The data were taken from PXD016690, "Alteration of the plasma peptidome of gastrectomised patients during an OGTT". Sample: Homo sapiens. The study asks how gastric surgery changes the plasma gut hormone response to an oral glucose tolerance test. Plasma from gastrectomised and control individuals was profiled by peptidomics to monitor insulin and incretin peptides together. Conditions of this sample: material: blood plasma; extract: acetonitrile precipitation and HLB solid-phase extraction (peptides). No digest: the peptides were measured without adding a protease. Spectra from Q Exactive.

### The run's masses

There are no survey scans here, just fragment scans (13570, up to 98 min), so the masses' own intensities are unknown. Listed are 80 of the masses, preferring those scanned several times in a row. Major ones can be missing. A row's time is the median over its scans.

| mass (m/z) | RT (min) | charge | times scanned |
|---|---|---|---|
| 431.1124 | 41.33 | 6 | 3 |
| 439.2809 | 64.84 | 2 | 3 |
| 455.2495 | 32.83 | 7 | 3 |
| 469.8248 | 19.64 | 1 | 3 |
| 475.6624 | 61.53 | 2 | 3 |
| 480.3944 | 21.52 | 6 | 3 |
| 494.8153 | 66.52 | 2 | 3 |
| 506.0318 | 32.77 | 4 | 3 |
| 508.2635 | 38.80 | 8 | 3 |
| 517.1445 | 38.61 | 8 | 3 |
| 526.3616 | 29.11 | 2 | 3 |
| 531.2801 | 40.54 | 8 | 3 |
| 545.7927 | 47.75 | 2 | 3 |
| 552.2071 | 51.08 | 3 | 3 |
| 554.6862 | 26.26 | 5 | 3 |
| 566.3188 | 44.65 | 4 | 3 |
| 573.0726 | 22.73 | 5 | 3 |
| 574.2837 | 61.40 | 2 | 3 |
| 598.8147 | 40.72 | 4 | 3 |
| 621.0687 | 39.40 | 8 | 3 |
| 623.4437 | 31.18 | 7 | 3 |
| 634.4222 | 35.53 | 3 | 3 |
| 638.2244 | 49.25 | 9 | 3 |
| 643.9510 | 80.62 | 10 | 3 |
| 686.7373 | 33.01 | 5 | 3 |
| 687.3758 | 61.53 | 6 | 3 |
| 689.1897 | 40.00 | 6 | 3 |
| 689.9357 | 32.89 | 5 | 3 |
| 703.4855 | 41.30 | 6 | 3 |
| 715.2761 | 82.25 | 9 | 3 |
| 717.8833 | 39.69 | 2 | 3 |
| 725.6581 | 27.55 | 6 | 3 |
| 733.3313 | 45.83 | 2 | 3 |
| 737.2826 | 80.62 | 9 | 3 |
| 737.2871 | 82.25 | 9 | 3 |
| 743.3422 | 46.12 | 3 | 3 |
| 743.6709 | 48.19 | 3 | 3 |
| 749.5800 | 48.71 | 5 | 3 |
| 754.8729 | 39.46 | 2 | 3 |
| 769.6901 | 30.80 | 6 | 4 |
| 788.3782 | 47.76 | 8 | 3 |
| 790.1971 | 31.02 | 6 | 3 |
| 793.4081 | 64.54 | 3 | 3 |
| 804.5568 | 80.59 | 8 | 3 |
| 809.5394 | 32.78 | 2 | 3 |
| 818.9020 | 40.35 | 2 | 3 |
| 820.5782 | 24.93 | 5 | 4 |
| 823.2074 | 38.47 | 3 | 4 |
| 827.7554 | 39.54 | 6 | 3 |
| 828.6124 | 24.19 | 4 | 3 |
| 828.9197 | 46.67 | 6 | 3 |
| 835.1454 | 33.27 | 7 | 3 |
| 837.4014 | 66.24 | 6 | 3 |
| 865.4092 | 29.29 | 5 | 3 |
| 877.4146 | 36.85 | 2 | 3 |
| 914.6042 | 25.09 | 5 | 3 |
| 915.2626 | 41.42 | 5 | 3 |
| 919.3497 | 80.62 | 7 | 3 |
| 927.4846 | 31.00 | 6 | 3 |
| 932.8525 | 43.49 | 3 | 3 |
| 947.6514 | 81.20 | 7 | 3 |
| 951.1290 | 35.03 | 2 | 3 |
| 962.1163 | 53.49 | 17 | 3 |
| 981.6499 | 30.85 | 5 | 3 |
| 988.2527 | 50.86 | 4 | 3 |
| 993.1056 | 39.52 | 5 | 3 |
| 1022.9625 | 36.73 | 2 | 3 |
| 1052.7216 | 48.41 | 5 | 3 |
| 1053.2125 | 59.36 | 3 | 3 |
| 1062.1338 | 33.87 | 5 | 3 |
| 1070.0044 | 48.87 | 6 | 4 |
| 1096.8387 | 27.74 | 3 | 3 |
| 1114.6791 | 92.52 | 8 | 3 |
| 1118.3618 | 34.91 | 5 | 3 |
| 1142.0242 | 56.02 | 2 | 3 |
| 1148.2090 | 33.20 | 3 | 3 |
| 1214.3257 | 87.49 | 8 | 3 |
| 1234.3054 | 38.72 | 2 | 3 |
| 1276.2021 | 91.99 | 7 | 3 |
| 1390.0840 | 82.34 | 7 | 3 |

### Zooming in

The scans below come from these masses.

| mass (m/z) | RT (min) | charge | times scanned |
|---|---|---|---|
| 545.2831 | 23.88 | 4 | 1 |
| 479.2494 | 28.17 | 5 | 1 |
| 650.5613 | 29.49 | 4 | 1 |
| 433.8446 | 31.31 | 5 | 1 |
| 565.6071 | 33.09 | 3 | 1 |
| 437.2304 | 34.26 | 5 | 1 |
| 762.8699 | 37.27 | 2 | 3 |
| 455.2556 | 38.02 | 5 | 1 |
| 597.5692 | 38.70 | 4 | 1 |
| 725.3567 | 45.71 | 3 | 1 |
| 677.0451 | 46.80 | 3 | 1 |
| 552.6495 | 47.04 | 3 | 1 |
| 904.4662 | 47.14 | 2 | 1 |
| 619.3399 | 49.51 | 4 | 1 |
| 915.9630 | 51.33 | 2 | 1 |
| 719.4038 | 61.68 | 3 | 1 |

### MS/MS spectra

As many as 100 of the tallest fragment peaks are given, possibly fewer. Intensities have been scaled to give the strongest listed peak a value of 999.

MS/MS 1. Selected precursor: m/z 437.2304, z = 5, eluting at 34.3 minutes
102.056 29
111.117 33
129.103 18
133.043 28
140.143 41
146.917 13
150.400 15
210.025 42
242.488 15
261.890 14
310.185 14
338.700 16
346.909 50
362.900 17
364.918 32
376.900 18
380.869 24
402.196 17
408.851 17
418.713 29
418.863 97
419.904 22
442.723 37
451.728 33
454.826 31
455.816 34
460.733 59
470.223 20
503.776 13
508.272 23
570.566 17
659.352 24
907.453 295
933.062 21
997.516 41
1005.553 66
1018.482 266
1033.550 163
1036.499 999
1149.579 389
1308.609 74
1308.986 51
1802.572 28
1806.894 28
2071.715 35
ID: LRKC(cam)STSSLLEAC(cam)TFRRP (confidence 0.90)
Peak annotations:
y(5)^2	338.700
y(6)^2	418.713
y(7)	907.453
y(8)	1036.499
y(9)	1149.579
b(8)^2	460.733
b(9)	1033.550
y(5)-17	659.352
y(8)-18	1018.482
b(8)-18^2	451.728
b(9)-18^2	508.272
a(9)	1005.553
Imm-E	102.056
Imm-C(cam)	133.043

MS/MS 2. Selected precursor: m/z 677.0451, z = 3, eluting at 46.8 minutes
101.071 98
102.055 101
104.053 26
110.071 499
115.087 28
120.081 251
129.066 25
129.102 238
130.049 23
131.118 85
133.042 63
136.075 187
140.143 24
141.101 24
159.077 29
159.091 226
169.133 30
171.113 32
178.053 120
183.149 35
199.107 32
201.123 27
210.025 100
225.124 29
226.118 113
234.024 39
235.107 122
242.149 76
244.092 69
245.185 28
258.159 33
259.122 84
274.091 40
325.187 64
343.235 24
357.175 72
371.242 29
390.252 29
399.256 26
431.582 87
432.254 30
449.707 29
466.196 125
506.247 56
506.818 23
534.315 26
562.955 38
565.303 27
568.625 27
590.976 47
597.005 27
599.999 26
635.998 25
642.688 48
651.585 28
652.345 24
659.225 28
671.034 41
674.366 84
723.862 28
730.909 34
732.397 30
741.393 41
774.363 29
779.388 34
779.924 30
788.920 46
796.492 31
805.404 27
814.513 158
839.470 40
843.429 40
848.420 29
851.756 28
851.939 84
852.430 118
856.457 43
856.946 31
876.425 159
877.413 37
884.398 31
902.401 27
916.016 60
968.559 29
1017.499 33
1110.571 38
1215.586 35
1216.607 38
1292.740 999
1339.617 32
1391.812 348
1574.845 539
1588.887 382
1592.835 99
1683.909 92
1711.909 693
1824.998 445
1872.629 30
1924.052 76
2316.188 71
ID: RTLKLTTPTYGDLNHLVS (confidence 0.85); or another sequence or form (confidence 0.15)
Peak annotations:
y(9)	1017.499
y(11)	1215.586
b(2)	258.159
b(3)	371.242
b(7)	814.513
b(9)^2	506.818
b(12)^2	674.366
b(13)^2	730.909
b(14)	1574.845
b(15)	1711.909
b(15)^2	856.457
b(16)	1824.998
b(17)	1924.052
b(7)-18	796.492
a(15)	1683.909
prec-18^3	671.034
int TLK	343.235
Imm-H	110.071
Imm-Y	136.075

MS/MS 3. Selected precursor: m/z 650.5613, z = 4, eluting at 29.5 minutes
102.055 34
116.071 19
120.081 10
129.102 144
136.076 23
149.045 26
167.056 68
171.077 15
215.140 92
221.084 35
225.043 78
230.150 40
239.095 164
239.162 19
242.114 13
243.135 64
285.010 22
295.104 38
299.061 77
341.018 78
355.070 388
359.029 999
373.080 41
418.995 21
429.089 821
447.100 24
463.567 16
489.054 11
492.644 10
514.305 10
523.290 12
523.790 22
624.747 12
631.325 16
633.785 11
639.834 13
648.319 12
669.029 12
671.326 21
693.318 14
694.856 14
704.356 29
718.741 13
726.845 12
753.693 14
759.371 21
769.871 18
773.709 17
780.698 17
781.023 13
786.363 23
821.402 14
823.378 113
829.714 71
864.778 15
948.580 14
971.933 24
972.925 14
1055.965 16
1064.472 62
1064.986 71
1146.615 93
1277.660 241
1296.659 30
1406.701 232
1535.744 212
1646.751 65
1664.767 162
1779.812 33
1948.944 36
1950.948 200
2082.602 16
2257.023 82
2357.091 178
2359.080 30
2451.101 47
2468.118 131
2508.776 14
ID: IETKGQYDEEEMTMQQAKRRQ (confidence 0.90)
Peak annotations:
y(8)^2	523.290
y(9)	1146.615
y(10)	1277.660
y(11)	1406.701
y(12)	1535.744
y(13)	1664.767
y(14)	1779.812
y(15)^2	971.933
y(19)	2357.091
y(19)^3	786.363
b(2)	243.135
b(9)	1064.472
y(11)-18^2	694.856
y(12)-18^2	759.371
y(13)-18	1646.751
y(17)-17^2	1055.965
y(20)-18	2468.118
a(2)	215.140
Imm-E	102.055
Imm-Y	136.076

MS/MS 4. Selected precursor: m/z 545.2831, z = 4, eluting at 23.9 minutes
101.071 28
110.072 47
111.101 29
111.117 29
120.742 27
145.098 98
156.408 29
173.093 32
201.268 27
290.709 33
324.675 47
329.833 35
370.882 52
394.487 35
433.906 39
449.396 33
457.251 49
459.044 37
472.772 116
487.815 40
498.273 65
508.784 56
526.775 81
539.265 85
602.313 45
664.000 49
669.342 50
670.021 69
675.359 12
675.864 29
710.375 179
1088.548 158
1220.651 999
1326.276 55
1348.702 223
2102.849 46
ID: TASRGASQAGAPQGRVPEARPN (confidence 0.90)
Peak annotations:
y(4)	457.251
y(9)^2	498.273
y(11)	1220.651
y(13)	1348.702
y(14)^2	710.375
y(20)^3	669.342
b(2)	173.093
y(11)-17^2	602.313
a(2)	145.098
Imm-Q	101.071

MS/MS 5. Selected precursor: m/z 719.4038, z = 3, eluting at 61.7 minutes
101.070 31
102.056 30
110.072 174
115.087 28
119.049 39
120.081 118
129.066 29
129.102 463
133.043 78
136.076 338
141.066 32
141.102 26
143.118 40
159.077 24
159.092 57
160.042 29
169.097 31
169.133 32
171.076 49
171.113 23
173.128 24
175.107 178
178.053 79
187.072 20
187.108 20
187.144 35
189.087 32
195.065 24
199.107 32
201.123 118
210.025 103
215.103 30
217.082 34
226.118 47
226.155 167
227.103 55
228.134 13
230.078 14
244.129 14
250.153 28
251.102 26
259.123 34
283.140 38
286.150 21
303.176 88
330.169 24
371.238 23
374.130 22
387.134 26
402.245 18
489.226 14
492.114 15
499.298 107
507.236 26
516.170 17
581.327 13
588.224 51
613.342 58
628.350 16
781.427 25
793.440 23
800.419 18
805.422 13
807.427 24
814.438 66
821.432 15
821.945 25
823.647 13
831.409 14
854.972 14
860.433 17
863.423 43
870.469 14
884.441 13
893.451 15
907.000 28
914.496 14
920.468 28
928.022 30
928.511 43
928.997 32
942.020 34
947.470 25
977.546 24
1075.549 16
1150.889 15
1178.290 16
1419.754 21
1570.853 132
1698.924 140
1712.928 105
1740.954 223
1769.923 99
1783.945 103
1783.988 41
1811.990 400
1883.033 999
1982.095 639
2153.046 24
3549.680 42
ID: (pyro)-QQATEHRLKPWLVGLAAVVG (confidence 0.90)
Peak annotations:
y(2)	175.107
b(8)	947.470
b(13)	1570.853
b(14)^2	814.438
b(15)	1740.954
b(16)	1811.990
b(17)	1883.033
b(17)^2	942.020
b(18)	1982.095
a(3)	283.140
a(16)	1783.988
int GL-28	143.118
int GL	171.113
int KP	226.155
Imm-Q	101.070
Imm-E	102.056
Imm-H	110.072
Imm-W	159.092

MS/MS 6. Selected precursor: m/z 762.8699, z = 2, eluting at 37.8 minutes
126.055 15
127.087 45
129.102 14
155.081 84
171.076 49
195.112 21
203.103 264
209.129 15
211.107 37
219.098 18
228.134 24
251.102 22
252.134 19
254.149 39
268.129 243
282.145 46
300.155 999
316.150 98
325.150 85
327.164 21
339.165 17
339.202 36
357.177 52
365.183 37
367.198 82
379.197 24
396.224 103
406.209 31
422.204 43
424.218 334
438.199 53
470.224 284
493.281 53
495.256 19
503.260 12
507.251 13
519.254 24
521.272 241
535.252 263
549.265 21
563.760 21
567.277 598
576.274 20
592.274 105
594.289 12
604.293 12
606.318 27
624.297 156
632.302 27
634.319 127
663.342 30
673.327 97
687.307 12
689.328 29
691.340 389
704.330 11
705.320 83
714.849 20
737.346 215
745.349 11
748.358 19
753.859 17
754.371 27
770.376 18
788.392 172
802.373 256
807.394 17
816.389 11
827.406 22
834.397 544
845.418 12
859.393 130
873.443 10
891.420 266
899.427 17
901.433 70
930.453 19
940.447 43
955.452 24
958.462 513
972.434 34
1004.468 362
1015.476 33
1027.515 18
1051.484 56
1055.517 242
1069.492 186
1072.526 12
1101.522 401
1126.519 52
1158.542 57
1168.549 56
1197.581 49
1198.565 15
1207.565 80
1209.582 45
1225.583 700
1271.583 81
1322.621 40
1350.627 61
ID: unassigned

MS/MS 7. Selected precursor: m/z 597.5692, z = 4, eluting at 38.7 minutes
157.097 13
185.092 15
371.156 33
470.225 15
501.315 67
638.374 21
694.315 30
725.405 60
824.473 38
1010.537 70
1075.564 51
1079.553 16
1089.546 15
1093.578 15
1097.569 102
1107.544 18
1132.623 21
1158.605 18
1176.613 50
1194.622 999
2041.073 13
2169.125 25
ID: (pyro)-QPLLAHGDKSLQGPQPPRHQLS (confidence 0.45); or APQATSGLMEPPGPSTPIVQRPR (confidence 0.10); or another sequence or form (confidence 0.45)
Peak annotations (first sequence):
b(19)	2041.073
b(20)	2169.125
b(21)-18^2	1132.623

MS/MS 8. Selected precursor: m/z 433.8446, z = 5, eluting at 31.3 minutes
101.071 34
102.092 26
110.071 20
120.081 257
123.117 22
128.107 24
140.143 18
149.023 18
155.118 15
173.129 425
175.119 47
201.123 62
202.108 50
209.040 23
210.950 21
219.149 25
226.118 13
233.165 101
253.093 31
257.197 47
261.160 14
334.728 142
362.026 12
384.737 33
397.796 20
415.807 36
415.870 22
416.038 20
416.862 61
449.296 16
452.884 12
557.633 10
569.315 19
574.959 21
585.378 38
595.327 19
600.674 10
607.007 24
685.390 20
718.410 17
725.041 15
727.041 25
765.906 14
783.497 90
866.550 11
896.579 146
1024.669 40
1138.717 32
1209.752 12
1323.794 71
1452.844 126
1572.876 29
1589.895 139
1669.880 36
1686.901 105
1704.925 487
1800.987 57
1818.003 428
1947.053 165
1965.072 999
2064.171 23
ID: TVFLDHENANKILNRPKR (confidence 0.99)
Peak annotations:
y(1)	175.119
y(6)	783.497
y(7)	896.579
y(8)	1024.669
y(9)	1138.717
y(10)	1209.752
y(11)	1323.794
y(12)	1452.844
y(13)	1589.895
y(14)	1704.925
y(15)	1818.003
y(16)	1965.072
b(2)	201.123
y(12)-17^2	718.410
y(13)-17	1572.876
y(14)-18	1686.901
y(15)-17	1800.987
y(16)-18	1947.053
a(2)	173.129
int FL-28	233.165
int DH	253.093
int FL	261.160
Imm-H	110.071
Imm-F	120.081

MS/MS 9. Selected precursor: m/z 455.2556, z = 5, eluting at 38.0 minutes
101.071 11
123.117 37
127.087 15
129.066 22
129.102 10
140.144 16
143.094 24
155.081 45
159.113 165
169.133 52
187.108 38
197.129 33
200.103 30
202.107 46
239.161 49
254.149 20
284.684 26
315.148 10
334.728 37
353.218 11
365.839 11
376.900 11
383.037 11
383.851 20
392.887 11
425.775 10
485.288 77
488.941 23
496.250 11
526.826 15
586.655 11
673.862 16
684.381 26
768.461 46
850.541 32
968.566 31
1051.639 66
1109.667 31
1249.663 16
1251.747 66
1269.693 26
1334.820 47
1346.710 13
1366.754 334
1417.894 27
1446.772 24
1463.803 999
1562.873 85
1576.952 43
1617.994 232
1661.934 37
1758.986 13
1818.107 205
ID: SVGAAAGPVVPPC(cam)PGRIRHFKV (confidence 0.90)
Peak annotations:
y(3)^2	197.129
y(9)	1109.667
y(10)	1269.693
y(11)	1366.754
y(12)	1463.803
y(13)	1562.873
y(14)	1661.934
y(15)	1758.986
b(2)	187.108
y(12)-17	1446.772
b(7)-18	496.250
a(2)	159.113
int GA-28	101.071
int GP-28	127.087
int GA	129.066
int GP	155.081
int GAA	200.103
int GPV	254.149
int GPVV	353.218

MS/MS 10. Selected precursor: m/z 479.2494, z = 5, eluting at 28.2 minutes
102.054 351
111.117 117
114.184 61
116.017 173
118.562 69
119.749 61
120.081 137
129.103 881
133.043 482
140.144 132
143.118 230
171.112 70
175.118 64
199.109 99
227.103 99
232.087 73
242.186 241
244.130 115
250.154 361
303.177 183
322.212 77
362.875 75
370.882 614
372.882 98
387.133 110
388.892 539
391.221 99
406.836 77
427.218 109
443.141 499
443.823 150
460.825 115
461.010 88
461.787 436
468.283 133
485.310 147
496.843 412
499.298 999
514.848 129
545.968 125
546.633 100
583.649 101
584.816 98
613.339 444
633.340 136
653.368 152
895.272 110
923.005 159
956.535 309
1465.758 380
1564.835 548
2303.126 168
ID: KLPEC(cam)EAVC(cam)GKPKNPANPVQR (confidence 0.99)
Peak annotations:
y(1)	175.118
y(2)	303.177
y(4)	499.298
y(4)^2	250.154
y(5)	613.339
y(7)^2	391.221
y(12)^2	653.368
y(13)	1465.758
y(14)	1564.835
y(15)^3	545.968
b(2)	242.186
b(4)	468.283
b(3)-17	322.212
int PEC(cam)	387.133
Imm-E	102.054
Imm-C(cam)	133.043

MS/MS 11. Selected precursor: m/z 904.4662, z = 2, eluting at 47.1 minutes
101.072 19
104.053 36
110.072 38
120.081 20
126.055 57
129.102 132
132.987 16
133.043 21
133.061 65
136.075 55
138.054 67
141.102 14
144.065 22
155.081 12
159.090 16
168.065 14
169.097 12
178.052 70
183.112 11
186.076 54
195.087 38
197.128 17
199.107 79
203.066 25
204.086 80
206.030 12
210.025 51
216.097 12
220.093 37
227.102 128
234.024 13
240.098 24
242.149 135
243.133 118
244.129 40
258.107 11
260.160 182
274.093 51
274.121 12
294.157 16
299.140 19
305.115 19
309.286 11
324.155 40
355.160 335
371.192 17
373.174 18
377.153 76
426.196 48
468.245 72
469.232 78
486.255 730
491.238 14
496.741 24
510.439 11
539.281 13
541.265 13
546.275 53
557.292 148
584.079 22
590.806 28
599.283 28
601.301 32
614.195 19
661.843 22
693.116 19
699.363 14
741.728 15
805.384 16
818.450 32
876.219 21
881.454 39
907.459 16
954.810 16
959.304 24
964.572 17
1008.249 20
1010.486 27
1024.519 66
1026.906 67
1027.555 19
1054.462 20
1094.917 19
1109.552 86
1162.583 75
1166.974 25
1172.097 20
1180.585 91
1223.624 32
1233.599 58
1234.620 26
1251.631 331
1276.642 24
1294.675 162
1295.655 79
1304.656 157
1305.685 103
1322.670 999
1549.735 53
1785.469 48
ID: EPLQARADEVAAAPEQI (confidence 0.98)
Peak annotations:
y(2)	260.160
y(4)	486.255
y(5)	557.292
y(7)	699.363
b(2)	227.102
b(4)	468.245
b(5)	539.281
b(8)	881.454
b(9)	1010.486
b(10)	1109.552
b(11)	1180.585
b(11)^2	590.806
b(12)	1251.631
b(13)	1322.670
b(13)^2	661.843
y(2)-18	242.149
y(2)-17	243.133
y(3)-18	371.192
y(4)-17	469.232
b(9)-18^2	496.741
b(10)-18^2	546.275
b(11)-18	1162.583
b(13)-18	1304.656
a(2)	199.107
a(13)	1294.675
int AP-28	141.102
int AP	169.097
int EQ-18	240.098
int EQ	258.107
int PEQ	355.160
int APEQ	426.196
Imm-Q	101.072

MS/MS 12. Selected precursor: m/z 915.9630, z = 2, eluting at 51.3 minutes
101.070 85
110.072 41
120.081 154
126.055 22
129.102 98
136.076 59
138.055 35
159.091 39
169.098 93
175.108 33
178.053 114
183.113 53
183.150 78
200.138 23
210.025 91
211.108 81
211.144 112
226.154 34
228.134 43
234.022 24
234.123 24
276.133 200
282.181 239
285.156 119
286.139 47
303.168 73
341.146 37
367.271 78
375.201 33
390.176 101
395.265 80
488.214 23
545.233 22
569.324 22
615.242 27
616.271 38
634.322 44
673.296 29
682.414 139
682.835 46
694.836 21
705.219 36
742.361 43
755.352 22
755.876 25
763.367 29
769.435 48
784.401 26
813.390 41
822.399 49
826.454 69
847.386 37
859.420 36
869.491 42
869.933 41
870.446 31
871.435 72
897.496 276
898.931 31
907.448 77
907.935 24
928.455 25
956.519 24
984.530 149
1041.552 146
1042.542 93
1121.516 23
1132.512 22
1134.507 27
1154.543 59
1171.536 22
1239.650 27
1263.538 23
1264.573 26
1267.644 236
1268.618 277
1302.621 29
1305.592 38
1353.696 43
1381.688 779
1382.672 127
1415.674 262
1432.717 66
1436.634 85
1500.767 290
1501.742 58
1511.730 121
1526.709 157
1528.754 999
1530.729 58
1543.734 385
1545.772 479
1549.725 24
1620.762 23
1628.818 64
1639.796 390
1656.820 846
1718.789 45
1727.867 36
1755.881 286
ID: LPAIMRSGASGPENFQVG (confidence 0.99)
Peak annotations:
y(2)	175.108
y(3)	303.168
y(8)	847.386
y(14)	1436.634
y(15)	1549.725
y(16)	1620.762
y(17)^2	859.420
b(2)	211.144
b(3)	282.181
b(4)	395.265
b(6)	682.414
b(7)	769.435
b(8)	826.454
b(9)	897.496
b(10)	984.530
b(11)	1041.552
b(13)	1267.644
b(13)^2	634.322
b(14)	1381.688
b(15)	1528.754
b(16)	1656.820
b(17)	1755.881
y(3)-18	285.156
y(3)-17	286.139
b(14)-17^2	682.835
b(15)-17	1511.730
b(15)-18^2	755.876
b(16)-17	1639.796
b(17)-17^2	869.933
a(2)	183.150
a(4)	367.271
a(13)	1239.650
a(14)	1353.696
a(15)	1500.767
a(16)	1628.818
prec-17^2	907.448
int PA	169.098
int QV-28	200.138
int QV	228.134
int FQ	276.133
int PEN	341.146
int FQV	375.201
int NFQ	390.176
int PENF	488.214
int PAIMR	569.324
int PENFQ	616.271
Imm-Q	101.070
Imm-F	120.081

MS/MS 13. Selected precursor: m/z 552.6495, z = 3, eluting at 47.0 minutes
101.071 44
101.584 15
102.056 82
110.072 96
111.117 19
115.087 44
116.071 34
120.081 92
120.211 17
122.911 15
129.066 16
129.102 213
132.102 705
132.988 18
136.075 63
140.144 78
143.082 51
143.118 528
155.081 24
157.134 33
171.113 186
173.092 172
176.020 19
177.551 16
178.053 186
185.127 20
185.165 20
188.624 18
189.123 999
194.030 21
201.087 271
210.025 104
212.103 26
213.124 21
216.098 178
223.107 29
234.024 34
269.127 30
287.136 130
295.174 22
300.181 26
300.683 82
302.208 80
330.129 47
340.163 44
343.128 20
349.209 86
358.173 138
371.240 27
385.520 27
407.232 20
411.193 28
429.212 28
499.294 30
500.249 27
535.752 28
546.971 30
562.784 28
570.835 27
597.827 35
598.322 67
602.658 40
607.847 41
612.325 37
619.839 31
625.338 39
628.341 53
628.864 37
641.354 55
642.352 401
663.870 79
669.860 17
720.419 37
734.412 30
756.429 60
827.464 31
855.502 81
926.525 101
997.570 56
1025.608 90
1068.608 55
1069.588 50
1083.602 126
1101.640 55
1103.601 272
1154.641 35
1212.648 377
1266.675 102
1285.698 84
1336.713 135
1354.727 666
ID: AEEGKKLVAASQAALGL (confidence 0.99)
Peak annotations:
y(1)	132.102
y(2)	189.123
y(3)	302.208
b(2)	201.087
b(3)	330.129
b(7)	756.429
b(8)	855.502
b(9)	926.525
b(10)	997.570
b(10)^2	499.294
b(12)	1212.648
b(13)^2	642.352
b(14)	1354.727
b(15)^2	734.412
y(2)-18	171.113
y(7)-18	641.354
b(6)-18	625.338
b(12)-18^2	597.827
b(12)-17^2	598.322
b(13)-17	1266.675
b(14)-18	1336.713
a(2)	173.092
prec-17^3	546.971
int AA-28	115.087
int AA	143.082
int AL-28	157.134
int AL	185.127
int SQ	216.098
int ASQ-18	269.127
int ASQ	287.136
int AASQ	358.173
Imm-Q	101.071
Imm-E	102.056

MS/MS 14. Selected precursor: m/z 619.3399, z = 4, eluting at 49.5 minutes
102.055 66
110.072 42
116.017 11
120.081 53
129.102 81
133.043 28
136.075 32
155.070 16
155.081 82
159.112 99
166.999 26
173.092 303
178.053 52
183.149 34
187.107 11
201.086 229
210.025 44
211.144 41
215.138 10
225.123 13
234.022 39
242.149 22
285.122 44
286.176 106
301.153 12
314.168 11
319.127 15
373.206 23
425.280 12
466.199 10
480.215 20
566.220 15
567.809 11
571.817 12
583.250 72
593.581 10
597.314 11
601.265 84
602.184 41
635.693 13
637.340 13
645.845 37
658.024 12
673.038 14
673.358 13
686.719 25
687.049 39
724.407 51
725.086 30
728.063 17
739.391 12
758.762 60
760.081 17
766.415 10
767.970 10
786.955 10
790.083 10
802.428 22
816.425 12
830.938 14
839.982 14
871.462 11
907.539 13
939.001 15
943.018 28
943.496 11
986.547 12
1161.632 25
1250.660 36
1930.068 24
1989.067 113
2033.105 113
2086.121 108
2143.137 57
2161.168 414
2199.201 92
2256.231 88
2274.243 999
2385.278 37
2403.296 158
ID: AELQEGARQKLHELQEKLSPLG (confidence 0.85); or AELQEGARQKLHELQEKLSLPG (confidence 0.05)
Peak annotations (first sequence):
y(3)	286.176
y(4)	373.206
y(11)	1250.660
y(18)	2033.105
y(19)	2161.168
y(20)	2274.243
y(20)^3	758.762
y(21)	2403.296
b(2)	201.086
b(3)	314.168
b(14)^2	802.428
b(17)	1989.067
y(19)-18	2143.137
y(20)-18	2256.231
y(21)-18	2385.278
a(2)	173.092
int PL-28	183.149
int PL	211.144
int LQ	242.149
Imm-E	102.055
Imm-H	110.072

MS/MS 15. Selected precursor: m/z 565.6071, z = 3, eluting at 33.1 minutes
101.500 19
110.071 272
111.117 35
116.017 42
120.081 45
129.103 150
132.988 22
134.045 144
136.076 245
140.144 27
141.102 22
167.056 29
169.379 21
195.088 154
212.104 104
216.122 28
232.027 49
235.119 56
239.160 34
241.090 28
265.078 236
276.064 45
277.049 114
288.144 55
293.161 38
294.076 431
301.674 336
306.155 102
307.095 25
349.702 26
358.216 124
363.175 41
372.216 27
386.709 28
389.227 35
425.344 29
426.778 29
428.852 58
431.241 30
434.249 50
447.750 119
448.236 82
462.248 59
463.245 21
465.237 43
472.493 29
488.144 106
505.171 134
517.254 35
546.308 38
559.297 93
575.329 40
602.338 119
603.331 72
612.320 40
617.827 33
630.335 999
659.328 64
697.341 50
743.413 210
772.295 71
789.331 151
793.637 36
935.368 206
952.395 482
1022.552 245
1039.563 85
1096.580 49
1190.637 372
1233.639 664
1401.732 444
ID: APHGPGLIYRQPNC(cam)D (confidence 0.99)
Peak annotations:
y(1)	134.045
y(2)	294.076
y(4)	505.171
y(6)	789.331
y(7)	952.395
b(3)	306.155
b(4)	363.175
b(6)	517.254
b(7)	630.335
b(8)	743.413
b(8)^2	372.216
b(11)	1190.637
b(13)	1401.732
y(2)-18	276.064
y(4)-17	488.144
y(6)-17	772.295
y(7)-17	935.368
b(3)-18	288.144
b(7)-18	612.320
a(2)	141.102
a(7)	602.338
int HG	195.088
int PN	212.104
int PH	235.119
int PHGPGL	559.297
Imm-H	110.071
Imm-Y	136.076

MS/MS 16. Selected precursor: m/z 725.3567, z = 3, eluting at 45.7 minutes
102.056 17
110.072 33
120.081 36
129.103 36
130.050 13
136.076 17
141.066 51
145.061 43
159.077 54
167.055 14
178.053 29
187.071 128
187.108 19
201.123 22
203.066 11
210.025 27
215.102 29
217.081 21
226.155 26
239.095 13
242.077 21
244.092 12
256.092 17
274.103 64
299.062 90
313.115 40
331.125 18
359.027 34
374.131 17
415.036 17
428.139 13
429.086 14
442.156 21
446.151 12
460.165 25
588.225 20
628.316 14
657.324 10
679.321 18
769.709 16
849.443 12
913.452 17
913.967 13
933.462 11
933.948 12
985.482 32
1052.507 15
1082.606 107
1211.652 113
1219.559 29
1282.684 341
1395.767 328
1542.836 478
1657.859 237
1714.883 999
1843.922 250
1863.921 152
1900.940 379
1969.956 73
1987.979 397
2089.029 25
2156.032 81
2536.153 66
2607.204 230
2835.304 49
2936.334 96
ID: ADSGEGDFLAEGGGVRGPRVVE (confidence 0.90)
Peak annotations:
y(11)	1082.606
y(12)	1211.652
y(13)	1282.684
y(14)	1395.767
y(15)	1542.836
y(16)	1657.859
y(17)	1714.883
y(18)	1843.922
y(19)	1900.940
y(20)	1987.979
b(2)	187.071
b(3)	274.103
b(4)	331.125
b(5)	460.165
y(1)-18	130.050
y(18)-18^2	913.452
y(20)-18	1969.956
y(20)-18^2	985.482
b(3)-18	256.092
b(4)-18	313.115
b(5)-18	442.156
a(2)	159.077
int SG	145.061
int DS	203.066
int GEG	244.092
Imm-E	102.056
Imm-F	120.081

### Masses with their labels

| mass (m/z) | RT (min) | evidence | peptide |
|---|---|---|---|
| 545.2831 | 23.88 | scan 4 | TASRGASQAGAPQGRVPEARPN |
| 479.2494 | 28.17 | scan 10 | KLPEC(cam)EAVC(cam)GKPKNPANPVQR |
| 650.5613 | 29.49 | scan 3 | IETKGQYDEEEMTMQQAKRRQ |
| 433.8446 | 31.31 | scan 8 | TVFLDHENANKILNRPKR |
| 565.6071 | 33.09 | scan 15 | APHGPGLIYRQPNC(cam)D |
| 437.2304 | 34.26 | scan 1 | LRKC(cam)STSSLLEAC(cam)TFRRP |
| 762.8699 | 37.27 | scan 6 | unassigned |
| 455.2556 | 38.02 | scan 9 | SVGAAAGPVVPPC(cam)PGRIRHFKV |
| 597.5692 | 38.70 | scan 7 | (pyro)-QPLLAHGDKSLQGPQPPRHQLS (only a guess) |
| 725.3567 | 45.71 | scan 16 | ADSGEGDFLAEGGGVRGPRVVE |
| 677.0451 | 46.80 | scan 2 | RTLKLTTPTYGDLNHLVS |
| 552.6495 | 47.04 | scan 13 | AEEGKKLVAASQAALGL |
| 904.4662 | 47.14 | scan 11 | EPLQARADEVAAAPEQI |
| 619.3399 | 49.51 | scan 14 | AELQEGARQKLHELQEKLSPLG |
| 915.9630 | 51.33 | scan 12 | LPAIMRSGASGPENFQVG |
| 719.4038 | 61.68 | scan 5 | (pyro)-QQATEHRLKPWLVGLAAVVG |